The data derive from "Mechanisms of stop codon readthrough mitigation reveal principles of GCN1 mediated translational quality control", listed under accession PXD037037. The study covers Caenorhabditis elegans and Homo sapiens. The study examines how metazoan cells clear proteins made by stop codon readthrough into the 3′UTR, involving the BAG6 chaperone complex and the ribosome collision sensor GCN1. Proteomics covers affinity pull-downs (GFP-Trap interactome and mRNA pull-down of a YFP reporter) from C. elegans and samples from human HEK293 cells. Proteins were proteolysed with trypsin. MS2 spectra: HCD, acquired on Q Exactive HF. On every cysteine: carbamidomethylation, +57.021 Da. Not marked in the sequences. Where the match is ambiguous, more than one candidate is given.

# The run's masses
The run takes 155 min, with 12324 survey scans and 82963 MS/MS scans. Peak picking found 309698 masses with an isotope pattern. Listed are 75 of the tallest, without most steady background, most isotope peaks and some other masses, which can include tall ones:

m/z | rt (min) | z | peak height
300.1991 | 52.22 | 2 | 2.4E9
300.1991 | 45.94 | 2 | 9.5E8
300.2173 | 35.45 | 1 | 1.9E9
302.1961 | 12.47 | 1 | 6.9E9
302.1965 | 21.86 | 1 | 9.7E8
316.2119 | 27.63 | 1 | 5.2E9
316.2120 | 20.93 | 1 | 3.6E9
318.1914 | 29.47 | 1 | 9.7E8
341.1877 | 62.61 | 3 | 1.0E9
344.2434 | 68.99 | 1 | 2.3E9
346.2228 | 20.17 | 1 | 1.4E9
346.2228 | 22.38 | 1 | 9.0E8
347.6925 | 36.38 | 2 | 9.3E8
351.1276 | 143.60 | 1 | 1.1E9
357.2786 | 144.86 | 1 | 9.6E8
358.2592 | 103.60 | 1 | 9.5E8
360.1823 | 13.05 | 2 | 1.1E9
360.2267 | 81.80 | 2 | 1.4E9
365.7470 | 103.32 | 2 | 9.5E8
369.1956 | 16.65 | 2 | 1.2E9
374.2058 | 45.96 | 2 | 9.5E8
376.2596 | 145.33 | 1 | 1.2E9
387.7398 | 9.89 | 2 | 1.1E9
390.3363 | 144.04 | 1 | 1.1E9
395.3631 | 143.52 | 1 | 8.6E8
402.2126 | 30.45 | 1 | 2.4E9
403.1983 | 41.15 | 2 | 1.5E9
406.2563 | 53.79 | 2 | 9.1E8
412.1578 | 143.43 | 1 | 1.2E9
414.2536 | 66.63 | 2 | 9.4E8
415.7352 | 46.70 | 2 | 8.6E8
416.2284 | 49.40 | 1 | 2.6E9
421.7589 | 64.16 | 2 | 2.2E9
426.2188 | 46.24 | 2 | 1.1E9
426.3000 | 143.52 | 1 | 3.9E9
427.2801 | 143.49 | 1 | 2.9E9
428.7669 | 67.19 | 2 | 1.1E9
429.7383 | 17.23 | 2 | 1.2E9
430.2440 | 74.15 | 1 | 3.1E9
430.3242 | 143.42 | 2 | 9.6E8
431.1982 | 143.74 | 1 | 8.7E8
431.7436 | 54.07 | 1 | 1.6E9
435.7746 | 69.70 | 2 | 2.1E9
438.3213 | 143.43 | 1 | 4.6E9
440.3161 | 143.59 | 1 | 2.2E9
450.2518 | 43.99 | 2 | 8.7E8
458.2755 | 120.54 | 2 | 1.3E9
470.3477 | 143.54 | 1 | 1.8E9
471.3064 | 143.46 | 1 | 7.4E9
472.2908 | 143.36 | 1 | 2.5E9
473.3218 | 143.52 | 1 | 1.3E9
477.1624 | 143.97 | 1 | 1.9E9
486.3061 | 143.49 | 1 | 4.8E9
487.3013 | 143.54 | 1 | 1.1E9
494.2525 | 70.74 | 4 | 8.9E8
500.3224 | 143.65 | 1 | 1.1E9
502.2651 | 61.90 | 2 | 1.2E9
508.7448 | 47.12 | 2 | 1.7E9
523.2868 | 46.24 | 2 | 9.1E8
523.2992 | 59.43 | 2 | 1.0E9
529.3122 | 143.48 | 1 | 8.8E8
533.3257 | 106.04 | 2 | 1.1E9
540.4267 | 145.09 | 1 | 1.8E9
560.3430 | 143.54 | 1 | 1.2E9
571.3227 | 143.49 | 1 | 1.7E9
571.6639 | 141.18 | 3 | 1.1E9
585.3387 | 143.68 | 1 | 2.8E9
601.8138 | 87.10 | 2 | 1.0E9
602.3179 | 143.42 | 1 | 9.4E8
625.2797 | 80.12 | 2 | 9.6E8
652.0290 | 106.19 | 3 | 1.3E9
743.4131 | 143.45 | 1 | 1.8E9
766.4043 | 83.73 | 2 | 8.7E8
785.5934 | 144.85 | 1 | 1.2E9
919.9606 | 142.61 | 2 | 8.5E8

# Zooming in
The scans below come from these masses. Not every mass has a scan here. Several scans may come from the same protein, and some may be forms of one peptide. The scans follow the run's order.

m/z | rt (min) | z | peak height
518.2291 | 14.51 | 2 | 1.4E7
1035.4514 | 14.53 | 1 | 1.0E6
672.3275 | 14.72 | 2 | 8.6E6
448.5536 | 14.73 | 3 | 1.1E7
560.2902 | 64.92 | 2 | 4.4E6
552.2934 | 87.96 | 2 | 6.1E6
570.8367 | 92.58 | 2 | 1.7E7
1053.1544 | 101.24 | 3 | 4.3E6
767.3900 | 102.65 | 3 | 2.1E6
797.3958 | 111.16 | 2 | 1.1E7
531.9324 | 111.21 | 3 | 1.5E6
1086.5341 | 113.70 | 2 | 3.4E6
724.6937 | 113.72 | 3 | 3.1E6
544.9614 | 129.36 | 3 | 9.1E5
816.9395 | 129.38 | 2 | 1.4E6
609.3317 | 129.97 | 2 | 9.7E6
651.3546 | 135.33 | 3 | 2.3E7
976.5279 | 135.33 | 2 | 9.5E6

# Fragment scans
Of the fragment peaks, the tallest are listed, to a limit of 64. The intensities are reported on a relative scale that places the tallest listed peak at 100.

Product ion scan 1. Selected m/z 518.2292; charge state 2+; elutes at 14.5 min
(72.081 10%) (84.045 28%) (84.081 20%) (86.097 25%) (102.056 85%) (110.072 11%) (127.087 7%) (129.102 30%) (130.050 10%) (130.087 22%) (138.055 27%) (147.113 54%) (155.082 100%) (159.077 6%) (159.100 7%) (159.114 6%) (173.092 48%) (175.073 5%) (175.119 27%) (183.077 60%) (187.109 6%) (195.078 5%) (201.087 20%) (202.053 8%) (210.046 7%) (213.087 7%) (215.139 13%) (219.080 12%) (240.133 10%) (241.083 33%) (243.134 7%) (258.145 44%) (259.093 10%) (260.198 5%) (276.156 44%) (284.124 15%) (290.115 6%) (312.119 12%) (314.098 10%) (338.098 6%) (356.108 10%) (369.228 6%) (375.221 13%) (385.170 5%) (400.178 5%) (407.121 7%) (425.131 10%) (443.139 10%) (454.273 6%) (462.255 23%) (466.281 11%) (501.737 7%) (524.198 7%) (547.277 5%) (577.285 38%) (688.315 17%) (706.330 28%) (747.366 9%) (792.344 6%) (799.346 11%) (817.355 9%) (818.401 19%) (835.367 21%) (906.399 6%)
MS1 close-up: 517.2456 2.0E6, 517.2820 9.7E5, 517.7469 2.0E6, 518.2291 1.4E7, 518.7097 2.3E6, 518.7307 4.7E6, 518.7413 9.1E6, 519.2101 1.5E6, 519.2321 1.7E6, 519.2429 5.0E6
Fragment matches:
72.081	immonium V
84.045	immonium E-H2O
84.081	immonium K-NH3
102.056	a1
129.102	y1-H2O
130.087	y1-NH3
147.113	y1
159.114	int. SV-CO
173.092	a2
183.077	b2-H2O
187.109	int. SV
201.087	b2
241.083	int. EE-H2O
258.145	y2-H2O
259.093	int. EE
276.156	y2
312.119	b3-H2O
375.221	y3
462.255	y4
577.285	y5
688.315	y6-H2O
706.330	y6
817.355	y7-H2O
835.367	y7
906.399	y8
Putative peptide: EAEEDSVEK, probability 99%
Source protein: Tetratricopeptide SHNi-TPR domain-containing protein (nasp-2, O17687)

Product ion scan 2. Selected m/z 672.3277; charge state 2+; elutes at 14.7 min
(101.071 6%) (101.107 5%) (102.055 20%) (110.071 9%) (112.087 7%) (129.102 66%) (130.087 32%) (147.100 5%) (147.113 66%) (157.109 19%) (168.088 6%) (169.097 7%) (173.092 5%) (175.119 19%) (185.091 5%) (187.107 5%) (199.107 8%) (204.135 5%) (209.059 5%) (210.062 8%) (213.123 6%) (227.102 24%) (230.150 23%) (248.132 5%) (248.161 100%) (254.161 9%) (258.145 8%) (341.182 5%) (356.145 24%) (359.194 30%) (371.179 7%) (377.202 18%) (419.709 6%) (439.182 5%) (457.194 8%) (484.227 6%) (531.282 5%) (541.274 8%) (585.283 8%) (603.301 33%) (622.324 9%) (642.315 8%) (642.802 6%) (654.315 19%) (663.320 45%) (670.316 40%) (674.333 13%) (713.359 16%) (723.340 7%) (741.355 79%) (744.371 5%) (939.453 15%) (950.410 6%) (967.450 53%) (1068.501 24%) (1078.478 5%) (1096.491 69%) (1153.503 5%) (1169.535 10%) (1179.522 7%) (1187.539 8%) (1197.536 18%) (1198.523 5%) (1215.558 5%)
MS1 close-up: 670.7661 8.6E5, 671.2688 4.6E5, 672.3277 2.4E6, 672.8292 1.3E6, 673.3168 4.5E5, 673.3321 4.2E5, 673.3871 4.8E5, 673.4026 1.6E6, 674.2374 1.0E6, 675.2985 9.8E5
Fragment matches:
101.107	immonium K
102.055	immonium E
112.087	immonium R-NH3
129.102	y1-H2O
130.087	y1-NH3
147.113	y1
169.097	int. PA
199.107	int. PE-CO
227.102	int. PE
230.150	y2-H2O
248.161	y2
254.161	b2
356.145	int. PEE
359.194	y3-H2O
371.179	b7++
377.202	y3
419.709	b8++
457.194	int. PEET
484.227	b9++
541.274	b5
585.283	y5-H2O
603.301	y5
663.320	precursor-H2O++
670.316	b6
674.333	y6
713.359	a7
723.340	b7-H2O
741.355	b7
939.453	a9
967.450	b9
1068.501	a10
1078.478	b10-H2O
1096.491	b10
1169.535	y11-H2O
1179.522	b11-H2O
1187.539	y11
1197.536	b11
Putative peptide: RPASEEAPEETK, probability 99%
Source protein: Tetratricopeptide SHNi-TPR domain-containing protein (nasp-2, O17687)

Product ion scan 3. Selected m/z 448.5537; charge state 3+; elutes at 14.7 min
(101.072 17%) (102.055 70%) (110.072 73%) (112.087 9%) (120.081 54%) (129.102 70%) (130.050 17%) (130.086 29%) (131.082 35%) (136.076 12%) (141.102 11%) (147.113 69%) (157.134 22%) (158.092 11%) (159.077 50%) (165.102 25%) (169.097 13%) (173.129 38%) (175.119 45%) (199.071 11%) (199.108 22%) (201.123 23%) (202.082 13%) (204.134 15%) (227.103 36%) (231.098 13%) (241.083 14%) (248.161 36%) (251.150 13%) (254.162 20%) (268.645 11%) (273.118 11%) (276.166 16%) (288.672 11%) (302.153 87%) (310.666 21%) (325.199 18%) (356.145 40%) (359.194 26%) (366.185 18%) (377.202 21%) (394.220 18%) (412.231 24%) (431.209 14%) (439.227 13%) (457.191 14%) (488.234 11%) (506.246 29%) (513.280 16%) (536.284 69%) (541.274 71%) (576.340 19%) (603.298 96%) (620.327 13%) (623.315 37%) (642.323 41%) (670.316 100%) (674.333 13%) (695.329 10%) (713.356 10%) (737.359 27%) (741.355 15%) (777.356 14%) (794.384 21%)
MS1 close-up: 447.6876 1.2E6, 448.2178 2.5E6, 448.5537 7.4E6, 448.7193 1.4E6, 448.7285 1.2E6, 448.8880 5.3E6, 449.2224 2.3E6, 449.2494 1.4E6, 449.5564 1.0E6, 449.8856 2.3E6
Same neutral mass as scan 2, in a different charge state and at about the same time. Shared peaks include that scan's b5, b6, b7, y1, y2, y3, y5 and y6.
Fragment matches:
102.055	immonium E
112.087	immonium R-NH3
129.102	y1-H2O
130.086	y1-NH3
147.113	y1
248.161	y2
254.162	b2
302.153	y5++
325.199	b3
356.145	int. PEE
359.194	y3-H2O
377.202	y3
394.220	b4-H2O
412.231	b4
457.191	int. PEET
488.234	y4-H2O
506.246	y4
513.280	a5
541.274	b5
603.298	y5
642.323	a6
670.316	b6
674.333	y6
713.356	a7
741.355	b7
Putative peptide: RPASEEAPEETK, probability 99%
Source protein: Tetratricopeptide SHNi-TPR domain-containing protein (nasp-2, O17687)

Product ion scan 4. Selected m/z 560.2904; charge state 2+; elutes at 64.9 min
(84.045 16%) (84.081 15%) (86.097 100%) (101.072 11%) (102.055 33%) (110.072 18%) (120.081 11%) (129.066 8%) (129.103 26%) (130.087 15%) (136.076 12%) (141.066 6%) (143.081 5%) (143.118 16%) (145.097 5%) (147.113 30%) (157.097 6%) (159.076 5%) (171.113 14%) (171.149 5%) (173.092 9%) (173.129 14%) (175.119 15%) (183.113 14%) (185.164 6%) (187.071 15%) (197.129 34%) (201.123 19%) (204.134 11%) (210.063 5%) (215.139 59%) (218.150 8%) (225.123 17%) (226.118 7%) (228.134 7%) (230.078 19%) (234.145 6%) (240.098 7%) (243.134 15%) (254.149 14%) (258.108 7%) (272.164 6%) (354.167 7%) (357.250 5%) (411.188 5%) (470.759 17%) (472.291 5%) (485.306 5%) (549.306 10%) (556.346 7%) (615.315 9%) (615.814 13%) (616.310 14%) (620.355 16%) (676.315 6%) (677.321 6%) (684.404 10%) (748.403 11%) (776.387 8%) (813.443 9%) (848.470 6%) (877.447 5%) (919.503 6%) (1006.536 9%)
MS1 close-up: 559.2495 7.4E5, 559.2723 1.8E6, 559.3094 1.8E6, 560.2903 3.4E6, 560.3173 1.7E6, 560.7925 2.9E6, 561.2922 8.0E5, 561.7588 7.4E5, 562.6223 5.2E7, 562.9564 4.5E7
Fragment matches:
84.045	immonium E-H2O
84.081	immonium K-NH3
86.097	immonium L/I
101.072	int. GA-CO
102.055	a1
129.066	int. GA
129.103	y1-H2O
130.087	y1-NH3
143.081	int. AA
147.113	y1
159.076	int. EG-CO
187.071	int. EG
201.123	y2-NH3
215.139	a2
218.150	y2
225.123	b2-H2O
240.098	int. EGA-H2O
243.134	b2
258.108	int. EGA
354.167	b3-H2O
411.188	b4-H2O
485.306	y5-CH4SO
549.306	y5
556.346	y6-CH4SO
684.404	y8-CH4SO
748.403	y8
813.443	y9-CH4SO
877.447	y9
Putative peptide: ELEGAAAM(+15.99)LAK, probability 99%
Source protein: Tetratricopeptide SHNi-TPR domain-containing protein (nasp-2, O17687)

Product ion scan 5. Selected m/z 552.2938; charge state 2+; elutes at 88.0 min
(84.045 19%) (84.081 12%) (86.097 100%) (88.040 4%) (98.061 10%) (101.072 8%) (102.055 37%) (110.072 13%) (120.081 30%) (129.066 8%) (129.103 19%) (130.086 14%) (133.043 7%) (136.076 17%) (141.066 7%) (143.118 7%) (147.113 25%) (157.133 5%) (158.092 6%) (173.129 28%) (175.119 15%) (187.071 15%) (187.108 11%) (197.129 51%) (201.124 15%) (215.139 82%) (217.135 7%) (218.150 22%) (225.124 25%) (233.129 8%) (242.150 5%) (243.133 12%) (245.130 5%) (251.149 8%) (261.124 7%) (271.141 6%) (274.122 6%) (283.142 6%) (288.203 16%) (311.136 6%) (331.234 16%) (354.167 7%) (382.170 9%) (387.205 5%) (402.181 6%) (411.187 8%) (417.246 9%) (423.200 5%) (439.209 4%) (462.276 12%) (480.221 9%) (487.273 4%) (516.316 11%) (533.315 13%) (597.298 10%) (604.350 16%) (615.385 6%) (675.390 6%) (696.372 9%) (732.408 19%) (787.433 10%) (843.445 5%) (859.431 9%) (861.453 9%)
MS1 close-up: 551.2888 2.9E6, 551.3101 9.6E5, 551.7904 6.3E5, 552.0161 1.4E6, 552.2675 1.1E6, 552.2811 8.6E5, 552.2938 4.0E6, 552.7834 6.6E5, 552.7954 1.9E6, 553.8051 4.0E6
Relative to scan 4, the neutral mass is about 15.99 Da lighter. Shared peaks include that scan's b2, y1 and y2. Shifted by that mass: that scan's y5 to 533.315, y8 to 732.408, y9 to 861.453.
Fragment matches:
84.045	immonium E-H2O
84.081	immonium K-NH3
86.097	immonium L/I
101.072	int. GA-CO
102.055	a1
129.066	int. GA
129.103	y1-H2O
130.086	y1-NH3
147.113	y1
187.071	int. EG
201.124	y2-NH3
215.139	a2
217.135	int. ML-CO
218.150	y2
225.124	b2-H2O
243.133	b2
245.130	int. ML
271.141	int. GAAA
274.122	int. AAM
331.234	y3
354.167	b3-H2O
387.205	int. AAML
411.187	b4-H2O
462.276	y4
533.315	y5
604.350	y6
675.390	y7
732.408	y8
843.445	y9-H2O
861.453	y9
Putative peptide: ELEGAAAMLAK, probability 99%
Source protein: Tetratricopeptide SHNi-TPR domain-containing protein (nasp-2, O17687)

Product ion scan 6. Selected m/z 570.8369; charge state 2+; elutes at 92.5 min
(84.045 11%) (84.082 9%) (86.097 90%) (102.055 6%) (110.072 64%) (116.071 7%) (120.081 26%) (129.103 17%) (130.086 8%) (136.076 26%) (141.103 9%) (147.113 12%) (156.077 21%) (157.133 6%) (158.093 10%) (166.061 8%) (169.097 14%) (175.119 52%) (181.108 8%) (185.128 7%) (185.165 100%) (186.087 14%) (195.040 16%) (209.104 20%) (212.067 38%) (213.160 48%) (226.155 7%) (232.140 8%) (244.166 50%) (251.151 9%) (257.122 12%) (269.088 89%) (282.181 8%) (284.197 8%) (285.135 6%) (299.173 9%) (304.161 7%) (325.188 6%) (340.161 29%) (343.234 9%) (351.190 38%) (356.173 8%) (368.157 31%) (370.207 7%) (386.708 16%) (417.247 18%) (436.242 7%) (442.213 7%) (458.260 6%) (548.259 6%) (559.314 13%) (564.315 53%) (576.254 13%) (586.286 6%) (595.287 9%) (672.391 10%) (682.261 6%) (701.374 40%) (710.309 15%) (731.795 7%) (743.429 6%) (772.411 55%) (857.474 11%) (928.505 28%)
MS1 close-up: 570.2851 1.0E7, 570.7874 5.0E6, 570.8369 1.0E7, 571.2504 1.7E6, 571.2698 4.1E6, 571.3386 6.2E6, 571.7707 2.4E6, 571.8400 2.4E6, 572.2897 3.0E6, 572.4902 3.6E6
Fragment matches:
84.082	immonium K-NH3
86.097	immonium L/I
129.103	y1-H2O
130.086	y1-NH3
147.113	y1
185.165	a2
213.160	b2
226.155	y2-H2O
244.166	y2
257.122	int. ANA
284.197	b3
299.173	int. LAN
343.234	y3
370.207	int. LANA
458.260	y4
559.314	y5
672.391	y6
743.429	y7
857.474	y8
928.505	y9
Putative peptide: VLANALTDVPK, probability 99%
Source protein: Tetratricopeptide SHNi-TPR domain-containing protein (nasp-2, O17687)

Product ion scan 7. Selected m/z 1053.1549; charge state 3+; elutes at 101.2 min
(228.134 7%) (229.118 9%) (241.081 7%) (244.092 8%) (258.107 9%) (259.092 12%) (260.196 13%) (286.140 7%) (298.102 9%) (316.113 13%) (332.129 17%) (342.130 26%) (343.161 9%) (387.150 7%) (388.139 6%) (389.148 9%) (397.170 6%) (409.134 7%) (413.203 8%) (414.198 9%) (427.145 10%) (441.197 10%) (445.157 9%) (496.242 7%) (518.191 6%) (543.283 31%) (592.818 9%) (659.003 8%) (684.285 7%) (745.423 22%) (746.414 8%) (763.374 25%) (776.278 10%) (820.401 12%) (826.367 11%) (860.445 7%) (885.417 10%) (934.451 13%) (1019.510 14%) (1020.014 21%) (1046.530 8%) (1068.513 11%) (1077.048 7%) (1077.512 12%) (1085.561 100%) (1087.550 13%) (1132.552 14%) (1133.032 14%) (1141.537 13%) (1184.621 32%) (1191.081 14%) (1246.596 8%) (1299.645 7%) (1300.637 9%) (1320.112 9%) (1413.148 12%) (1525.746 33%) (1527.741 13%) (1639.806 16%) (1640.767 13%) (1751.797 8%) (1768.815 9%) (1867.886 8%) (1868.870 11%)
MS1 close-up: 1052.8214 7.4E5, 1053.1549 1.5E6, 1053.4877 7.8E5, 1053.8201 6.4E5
Fragment matches:
229.118	int. EV
241.081	int. EE-H2O
244.092	int. EN
258.107	int. AEG
259.092	int. EE
260.196	y2
286.140	int. DGI
298.102	int. EGE-H2O
316.113	int. EGE
332.129	b3
342.130	int. PED
343.161	int. VEN
387.150	int. AEGE
389.148	b4
441.197	int. PEDV
445.157	int. EGEE
518.191	b5
543.283	y9++
592.818	y10++
745.423	y6
763.374	y13++
776.278	b7
820.401	y14++
860.445	y7
934.451	y16++
1019.510	y18++
1020.014	y18++ isotope
1068.513	y9-NH3
1085.561	y9
1132.552	y20-H2O++
1133.032	y20-NH3++
1141.537	y20++
1184.621	y10
1191.081	y21++
1246.596	y22-H2O++
1299.645	y11
1300.637	y11 isotope
1320.112	y23++
1413.148	y25++
1525.746	y13
1639.806	y14
1751.797	y15-NH3
1768.815	y15
1867.886	y16
Putative peptide: MAEGEEEVQ(+0.98)DGIVENPEDVPQDERAEIK via the M+1 peak, probability 60%; alternatively MAEGEEEVQDGIVEN(+0.98)PEDVPQDERAEIK via the M+1 peak, probability 25%; alternatively MAEGEEEVQDGIVENPEDVPQDERAEIK via the M+2 peak, probability 5%
Source protein: Tetratricopeptide SHNi-TPR domain-containing protein (nasp-2, O17687)

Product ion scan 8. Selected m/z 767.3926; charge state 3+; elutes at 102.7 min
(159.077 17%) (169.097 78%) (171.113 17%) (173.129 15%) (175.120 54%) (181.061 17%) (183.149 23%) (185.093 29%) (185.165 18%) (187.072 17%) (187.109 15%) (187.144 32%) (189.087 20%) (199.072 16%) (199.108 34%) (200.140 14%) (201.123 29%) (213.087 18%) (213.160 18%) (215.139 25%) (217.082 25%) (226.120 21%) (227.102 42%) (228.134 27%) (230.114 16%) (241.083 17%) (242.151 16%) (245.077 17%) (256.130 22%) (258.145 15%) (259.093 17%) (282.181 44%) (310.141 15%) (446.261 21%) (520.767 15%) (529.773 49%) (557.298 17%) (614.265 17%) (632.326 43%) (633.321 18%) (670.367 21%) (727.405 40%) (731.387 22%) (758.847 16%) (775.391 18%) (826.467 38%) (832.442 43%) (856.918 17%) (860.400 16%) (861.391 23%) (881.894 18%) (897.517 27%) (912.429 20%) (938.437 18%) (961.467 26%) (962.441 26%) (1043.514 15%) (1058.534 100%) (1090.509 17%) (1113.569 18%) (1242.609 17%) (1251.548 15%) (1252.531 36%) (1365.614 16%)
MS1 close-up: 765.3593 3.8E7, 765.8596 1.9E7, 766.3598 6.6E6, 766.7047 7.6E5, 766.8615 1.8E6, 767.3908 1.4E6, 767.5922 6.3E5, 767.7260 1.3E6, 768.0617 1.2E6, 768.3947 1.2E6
Fragment matches:
228.134	int. GVA
242.151	int. ALG
258.145	int. VAS
446.261	y4
520.767	y10-H2O++
529.773	y10++
557.298	b5
632.326	y6
670.367	b6
727.405	b7
731.387	y7
826.467	b8
832.442	y8
897.517	b9
961.467	y9
1058.534	y10
1113.569	b11
1242.609	b12
Putative peptide: KVEEALGVASEEPETVADEAVK, probability 99%
Source protein: Tetratricopeptide SHNi-TPR domain-containing protein (nasp-2, O17687)

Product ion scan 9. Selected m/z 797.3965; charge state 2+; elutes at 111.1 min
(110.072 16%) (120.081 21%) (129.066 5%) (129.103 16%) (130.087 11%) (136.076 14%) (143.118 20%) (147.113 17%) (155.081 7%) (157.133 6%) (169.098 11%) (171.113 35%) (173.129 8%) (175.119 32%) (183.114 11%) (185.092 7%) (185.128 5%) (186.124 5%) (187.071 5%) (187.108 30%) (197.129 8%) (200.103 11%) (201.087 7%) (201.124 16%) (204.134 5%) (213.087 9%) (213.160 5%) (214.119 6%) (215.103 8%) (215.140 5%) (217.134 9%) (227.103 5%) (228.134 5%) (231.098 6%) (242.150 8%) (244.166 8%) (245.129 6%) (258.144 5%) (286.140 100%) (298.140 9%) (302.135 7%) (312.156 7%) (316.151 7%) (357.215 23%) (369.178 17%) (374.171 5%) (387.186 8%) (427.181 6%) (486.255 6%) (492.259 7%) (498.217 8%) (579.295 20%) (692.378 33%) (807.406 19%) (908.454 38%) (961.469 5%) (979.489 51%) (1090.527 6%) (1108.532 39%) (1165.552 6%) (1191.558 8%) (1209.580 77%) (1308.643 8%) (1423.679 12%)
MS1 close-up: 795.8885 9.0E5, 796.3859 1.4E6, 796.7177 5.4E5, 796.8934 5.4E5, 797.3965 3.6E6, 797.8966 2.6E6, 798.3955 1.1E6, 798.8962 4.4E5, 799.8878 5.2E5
Fragment matches:
143.118	a2
171.113	b2
173.129	int. VT-CO
175.119	y1
183.114	int. VT-H2O
187.071	int. AD
187.108	int. DV-CO
201.087	int. EA
201.124	int. VT
213.087	int. TE-H2O
215.103	int. DV
231.098	int. TE
258.144	a3
286.140	b3
298.140	int. DVT-H2O
302.135	int. TEA
316.151	int. DVT
387.186	int. ADVT
486.255	b5
492.259	y4
579.295	y5
692.378	y6
807.406	y7
908.454	y8
961.469	y9-H2O
979.489	y9
1090.527	y10-H2O
1108.532	y10
1191.558	y11-H2O
1209.580	y11
1308.643	y12
1423.679	y13
Putative peptide: VADVTEATDISSMVR, probability 99%
Source protein: Tetratricopeptide SHNi-TPR domain-containing protein (nasp-2, O17687)

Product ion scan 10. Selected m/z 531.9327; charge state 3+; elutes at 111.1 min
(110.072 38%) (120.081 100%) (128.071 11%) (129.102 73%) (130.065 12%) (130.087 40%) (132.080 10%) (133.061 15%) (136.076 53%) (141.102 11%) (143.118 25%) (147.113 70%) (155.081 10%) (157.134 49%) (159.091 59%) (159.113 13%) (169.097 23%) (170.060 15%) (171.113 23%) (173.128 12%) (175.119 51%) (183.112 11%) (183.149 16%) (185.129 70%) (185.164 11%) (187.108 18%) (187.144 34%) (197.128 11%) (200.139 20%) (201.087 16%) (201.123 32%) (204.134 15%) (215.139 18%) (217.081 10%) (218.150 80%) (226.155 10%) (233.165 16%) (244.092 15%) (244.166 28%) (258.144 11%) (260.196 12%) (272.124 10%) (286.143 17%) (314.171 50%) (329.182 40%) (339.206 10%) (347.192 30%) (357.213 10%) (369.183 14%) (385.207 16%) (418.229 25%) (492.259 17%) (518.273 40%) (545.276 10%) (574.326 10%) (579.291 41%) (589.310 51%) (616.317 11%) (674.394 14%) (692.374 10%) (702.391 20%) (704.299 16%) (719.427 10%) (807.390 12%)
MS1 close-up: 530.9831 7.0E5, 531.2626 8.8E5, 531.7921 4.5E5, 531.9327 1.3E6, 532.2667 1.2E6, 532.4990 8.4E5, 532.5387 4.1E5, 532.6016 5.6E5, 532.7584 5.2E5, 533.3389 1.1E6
The same neutral mass as scan 9, at another charge and at about the same time. Recurring here: scan 9's b2, b3, y1, y4, y5 and y6.
Fragment matches:
143.118	a2
171.113	b2
175.119	y1
258.144	a3
286.143	b3
357.213	a4
385.207	b4
492.259	y4
579.291	y5
692.374	y6
Putative peptide: VADVTEATDISSMVR, probability 90%
Source protein: Tetratricopeptide SHNi-TPR domain-containing protein (nasp-2, O17687)

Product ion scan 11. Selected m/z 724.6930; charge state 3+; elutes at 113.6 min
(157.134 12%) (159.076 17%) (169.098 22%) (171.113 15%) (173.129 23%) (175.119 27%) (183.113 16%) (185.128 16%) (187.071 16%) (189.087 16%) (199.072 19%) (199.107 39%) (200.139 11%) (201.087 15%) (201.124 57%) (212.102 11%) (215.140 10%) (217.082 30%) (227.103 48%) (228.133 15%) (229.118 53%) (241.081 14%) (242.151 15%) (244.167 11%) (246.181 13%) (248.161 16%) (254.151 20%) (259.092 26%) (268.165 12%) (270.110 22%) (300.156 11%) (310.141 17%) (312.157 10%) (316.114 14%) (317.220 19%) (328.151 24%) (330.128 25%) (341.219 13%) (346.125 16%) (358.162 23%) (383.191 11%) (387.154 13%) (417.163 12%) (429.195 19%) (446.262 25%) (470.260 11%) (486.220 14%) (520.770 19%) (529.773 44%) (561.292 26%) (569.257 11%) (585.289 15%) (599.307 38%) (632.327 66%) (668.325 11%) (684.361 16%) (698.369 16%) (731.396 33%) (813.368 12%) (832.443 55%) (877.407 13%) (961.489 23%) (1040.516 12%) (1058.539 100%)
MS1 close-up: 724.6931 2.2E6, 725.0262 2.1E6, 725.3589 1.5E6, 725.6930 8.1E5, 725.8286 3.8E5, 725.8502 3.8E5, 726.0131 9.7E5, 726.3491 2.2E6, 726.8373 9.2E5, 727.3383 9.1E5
Against scan 8, the neutral mass is about 128.10 Da lighter. Shared peaks include that scan's y4, y6, y7, y8, y9, y10 and y10++. Shifted by that mass: scan 8's b5 to 429.195 (b4 here), b7 to 599.307 (b6 here), b8 to 698.369 (b7 here).
Fragment matches:
157.134	int. AL-CO
159.076	int. AS
171.113	int. LG
185.128	int. AL
187.071	int. AD
189.087	int. SE-CO
199.072	int. SE-H2O
199.107	int. EP-CO
201.087	int. EA
201.124	a2
217.082	int. SE
227.103	int. EP
228.133	int. GVA
229.118	b2
241.081	int. EE-H2O
242.151	int. ALG
246.181	y2
259.092	int. EE
300.156	int. EAV
310.141	int. PET-H2O
316.114	int. ADE
317.220	y3
328.151	int. PET
330.128	int. EEA
341.219	int. ALGV
346.125	int. SEE
358.162	b3
387.154	int. ADEA
417.163	int. ASEE
429.195	b4
446.262	y4
520.770	y10-H2O++
529.773	y10++
561.292	y5
585.289	y11-H2O++
599.307	b6
632.327	y6
698.369	b7
731.396	y7
832.443	y8
961.489	y9
1058.539	y10
Putative peptide: VEEALGVASEEPETVADEAVK, probability 99%
Source protein: Tetratricopeptide SHNi-TPR domain-containing protein (nasp-2, O17687)

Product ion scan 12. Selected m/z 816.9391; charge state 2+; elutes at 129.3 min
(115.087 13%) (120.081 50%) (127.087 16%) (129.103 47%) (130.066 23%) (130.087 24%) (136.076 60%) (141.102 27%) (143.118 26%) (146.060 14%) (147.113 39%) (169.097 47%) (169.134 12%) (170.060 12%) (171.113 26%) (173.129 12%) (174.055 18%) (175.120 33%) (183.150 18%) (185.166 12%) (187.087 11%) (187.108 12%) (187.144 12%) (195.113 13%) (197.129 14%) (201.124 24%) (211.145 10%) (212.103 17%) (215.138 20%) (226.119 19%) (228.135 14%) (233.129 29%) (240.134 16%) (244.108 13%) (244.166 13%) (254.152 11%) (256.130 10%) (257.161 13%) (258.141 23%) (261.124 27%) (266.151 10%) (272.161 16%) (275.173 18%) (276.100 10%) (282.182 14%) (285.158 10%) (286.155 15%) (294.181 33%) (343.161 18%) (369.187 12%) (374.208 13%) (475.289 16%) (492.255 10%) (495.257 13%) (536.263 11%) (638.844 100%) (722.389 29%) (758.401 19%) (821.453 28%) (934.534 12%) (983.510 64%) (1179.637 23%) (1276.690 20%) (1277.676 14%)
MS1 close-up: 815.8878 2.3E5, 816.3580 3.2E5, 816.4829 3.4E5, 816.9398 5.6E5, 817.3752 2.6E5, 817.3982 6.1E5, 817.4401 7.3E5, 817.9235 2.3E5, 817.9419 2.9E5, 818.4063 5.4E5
Fragment matches:
120.081	immonium F
175.120	y1
266.151	int. APP
286.155	b2
294.181	int. PPV
369.187	y3-NH3
492.255	y8++
638.844	y11++
758.401	y6
983.510	y8
1179.637	y10
1276.690	y11
Putative peptide: VWAPPVPQPQFPNR, probability 90%
Source protein: ALG-1 INteracting protein (ain-1, Q17740)

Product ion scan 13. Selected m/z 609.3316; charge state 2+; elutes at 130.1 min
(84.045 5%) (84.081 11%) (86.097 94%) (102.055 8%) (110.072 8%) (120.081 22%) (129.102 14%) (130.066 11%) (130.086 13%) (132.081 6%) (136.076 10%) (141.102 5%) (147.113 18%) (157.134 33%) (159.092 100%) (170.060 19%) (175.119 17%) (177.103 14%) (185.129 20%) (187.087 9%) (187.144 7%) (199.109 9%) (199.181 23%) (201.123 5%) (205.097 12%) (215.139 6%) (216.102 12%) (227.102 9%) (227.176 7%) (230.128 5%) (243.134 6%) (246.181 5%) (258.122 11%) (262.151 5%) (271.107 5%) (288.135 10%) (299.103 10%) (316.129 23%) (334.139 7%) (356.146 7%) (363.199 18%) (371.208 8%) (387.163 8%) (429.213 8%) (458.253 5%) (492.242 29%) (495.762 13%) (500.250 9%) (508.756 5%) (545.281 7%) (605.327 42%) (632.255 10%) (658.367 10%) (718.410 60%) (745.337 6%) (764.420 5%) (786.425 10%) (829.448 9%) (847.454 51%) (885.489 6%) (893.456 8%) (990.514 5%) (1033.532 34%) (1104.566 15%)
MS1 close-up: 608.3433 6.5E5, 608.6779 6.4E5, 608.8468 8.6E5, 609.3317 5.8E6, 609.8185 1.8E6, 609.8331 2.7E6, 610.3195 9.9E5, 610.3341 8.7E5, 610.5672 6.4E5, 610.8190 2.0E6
Fragment matches:
84.045	immonium E-H2O
86.097	immonium L/I
102.055	immonium E
157.134	a2
159.092	immonium W
175.119	y1
185.129	b2
199.181	int. LL-CO
215.139	int. EL-CO
227.176	int. LL
230.128	int. AW-CO
243.134	int. EL
258.122	int. AW
262.151	y2
288.135	int. WE-CO
316.129	int. WE
363.199	y3
371.208	b3
387.163	int. AWE
429.213	int. WEL
492.242	y4
500.250	b4
508.756	y8-NH3++
605.327	y5
718.410	y6
829.448	y7-H2O
847.454	y7
1033.532	y8
1104.566	y9
Putative peptide: LAWELLETSR, probability 99%
Source protein: Tetratricopeptide SHNi-TPR domain-containing protein (nasp-2, O17687)

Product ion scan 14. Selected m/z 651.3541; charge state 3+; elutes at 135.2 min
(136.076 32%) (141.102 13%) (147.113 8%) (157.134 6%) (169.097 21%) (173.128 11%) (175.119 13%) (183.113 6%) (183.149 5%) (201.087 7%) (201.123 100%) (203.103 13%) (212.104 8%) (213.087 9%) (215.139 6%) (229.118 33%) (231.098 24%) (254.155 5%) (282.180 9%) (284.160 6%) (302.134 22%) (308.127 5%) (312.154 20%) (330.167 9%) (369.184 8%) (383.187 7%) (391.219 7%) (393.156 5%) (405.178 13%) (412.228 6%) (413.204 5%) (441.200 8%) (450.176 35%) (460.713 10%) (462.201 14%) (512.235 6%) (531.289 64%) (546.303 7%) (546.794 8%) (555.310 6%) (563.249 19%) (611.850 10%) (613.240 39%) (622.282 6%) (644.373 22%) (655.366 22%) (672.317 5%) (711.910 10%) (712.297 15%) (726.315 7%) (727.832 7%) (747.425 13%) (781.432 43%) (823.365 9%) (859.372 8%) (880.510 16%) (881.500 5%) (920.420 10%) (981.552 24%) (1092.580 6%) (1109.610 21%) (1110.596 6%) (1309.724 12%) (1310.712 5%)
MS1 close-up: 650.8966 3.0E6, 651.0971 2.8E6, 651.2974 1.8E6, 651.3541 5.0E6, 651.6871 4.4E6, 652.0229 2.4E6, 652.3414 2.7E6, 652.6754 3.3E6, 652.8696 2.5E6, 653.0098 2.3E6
Fragment matches:
141.102	int. PA-CO
169.097	int. PA
175.119	y1
201.087	int. EA
201.123	a2
203.103	int. TE-CO
213.087	int. TE-H2O
215.139	int. LT
229.118	b2
231.098	int. TE
282.180	int. LPA
302.134	int. TEA
312.154	b3-H2O
330.167	b3
391.219	y7++
441.200	b4-H2O
512.235	b5-H2O
531.289	y5
546.303	y10-H2O++
546.794	y10-NH3++
555.310	y10++
611.850	y11++
644.373	y6
655.366	y12++
711.910	y13++
747.425	y14++
781.432	y7
880.510	y8
981.552	y9
1092.580	y10-NH3
1109.610	y10
1309.724	y12
Putative peptide: DLTEAISIQTVHLPATSR, probability 99%
Source protein: Tetratricopeptide SHNi-TPR domain-containing protein (nasp-2, O17687)

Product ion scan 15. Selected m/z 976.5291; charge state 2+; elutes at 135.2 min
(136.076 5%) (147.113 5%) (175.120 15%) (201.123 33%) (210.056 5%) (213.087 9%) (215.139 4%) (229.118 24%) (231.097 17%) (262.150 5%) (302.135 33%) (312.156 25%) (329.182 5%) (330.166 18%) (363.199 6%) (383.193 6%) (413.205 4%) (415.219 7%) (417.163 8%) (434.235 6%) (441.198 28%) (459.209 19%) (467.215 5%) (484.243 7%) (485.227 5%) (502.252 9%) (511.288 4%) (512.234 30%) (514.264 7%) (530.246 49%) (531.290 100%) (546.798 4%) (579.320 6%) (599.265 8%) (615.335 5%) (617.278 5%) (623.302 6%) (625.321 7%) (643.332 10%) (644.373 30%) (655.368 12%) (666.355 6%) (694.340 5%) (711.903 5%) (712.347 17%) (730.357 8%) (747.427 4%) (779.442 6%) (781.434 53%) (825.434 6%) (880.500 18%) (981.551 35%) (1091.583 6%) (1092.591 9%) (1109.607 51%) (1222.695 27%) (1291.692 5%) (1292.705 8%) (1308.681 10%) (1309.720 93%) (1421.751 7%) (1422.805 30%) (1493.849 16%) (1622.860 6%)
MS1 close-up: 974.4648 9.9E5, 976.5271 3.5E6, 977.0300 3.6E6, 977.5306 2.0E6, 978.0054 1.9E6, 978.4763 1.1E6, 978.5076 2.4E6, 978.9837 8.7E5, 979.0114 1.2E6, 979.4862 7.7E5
Same neutral mass as scan 14, in a different charge state and at about the same time. The peaks in common include scan 14's y7, y8, y9, y10, y12, y12++, y13++ and y14++.
Fragment matches:
175.120	y1
201.123	a2
213.087	int. TE-H2O
215.139	int. LT
229.118	b2
231.097	int. TE
262.150	y2
302.135	int. TEA
312.156	b3-H2O
329.182	int. SIQ
330.166	b3
363.199	y3
415.219	int. LTEA
434.235	y4
441.198	b4-H2O
459.209	b4
502.252	a5
512.234	b5-H2O
514.264	y5-NH3
530.246	b5
531.290	y5
546.798	y10-NH3++
615.335	a6
625.321	b6-H2O
643.332	b6
644.373	y6
655.368	y12++
711.903	y13++
712.347	b7-H2O
730.357	b7
747.427	y14++
781.434	y7
825.434	b8-H2O
880.500	y8
981.551	y9
1091.583	y10-H2O
1092.591	y10-NH3
1109.607	y10
1222.695	y11
1292.705	y12-NH3
1308.681	b12
1309.720	y12
1421.751	b13
1422.805	y13
1493.849	y14
Putative peptide: DLTEAISIQTVHLPATSR, probability 99%
Source protein: Tetratricopeptide SHNi-TPR domain-containing protein (nasp-2, O17687)

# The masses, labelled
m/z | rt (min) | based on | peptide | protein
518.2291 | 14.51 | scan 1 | EAEEDSVEK | nasp-2
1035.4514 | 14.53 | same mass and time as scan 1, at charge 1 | EAEEDSVEK | nasp-2
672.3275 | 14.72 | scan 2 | RPASEEAPEETK | nasp-2
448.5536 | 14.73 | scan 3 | RPASEEAPEETK | nasp-2
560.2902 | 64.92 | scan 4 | ELEGAAAM(+15.99)LAK | nasp-2
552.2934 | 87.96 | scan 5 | ELEGAAAMLAK | nasp-2
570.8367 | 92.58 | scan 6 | VLANALTDVPK | nasp-2
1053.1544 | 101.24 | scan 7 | MAEGEEEVQ(+0.98)DGIVENPEDVPQDERAEIK via the M+1 peak (uncertain) | nasp-2
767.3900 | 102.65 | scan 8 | KVEEALGVASEEPETVADEAVK | nasp-2
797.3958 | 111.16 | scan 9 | VADVTEATDISSMVR | nasp-2
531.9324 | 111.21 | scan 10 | VADVTEATDISSMVR | nasp-2
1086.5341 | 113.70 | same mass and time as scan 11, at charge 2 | VEEALGVASEEPETVADEAVK | nasp-2
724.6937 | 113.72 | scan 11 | VEEALGVASEEPETVADEAVK | nasp-2
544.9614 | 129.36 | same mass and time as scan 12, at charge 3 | VWAPPVPQPQFPNR | ain-1
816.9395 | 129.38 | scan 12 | VWAPPVPQPQFPNR | ain-1
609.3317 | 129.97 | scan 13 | LAWELLETSR | nasp-2
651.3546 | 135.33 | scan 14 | DLTEAISIQTVHLPATSR | nasp-2
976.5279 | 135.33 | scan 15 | DLTEAISIQTVHLPATSR | nasp-2

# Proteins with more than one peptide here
- Scans 1, 2, 3, 4, 5, 6, 7, 8, 9, 10, 11, 13, 14 and 15: 10 peptides of Tetratricopeptide SHNi-TPR domain-containing protein (nasp-2, O17687). These scans cover residues 199-237, 239-260, 265-273, 341-350, 401-418, 511-536 and 541-552 of its 582 residues.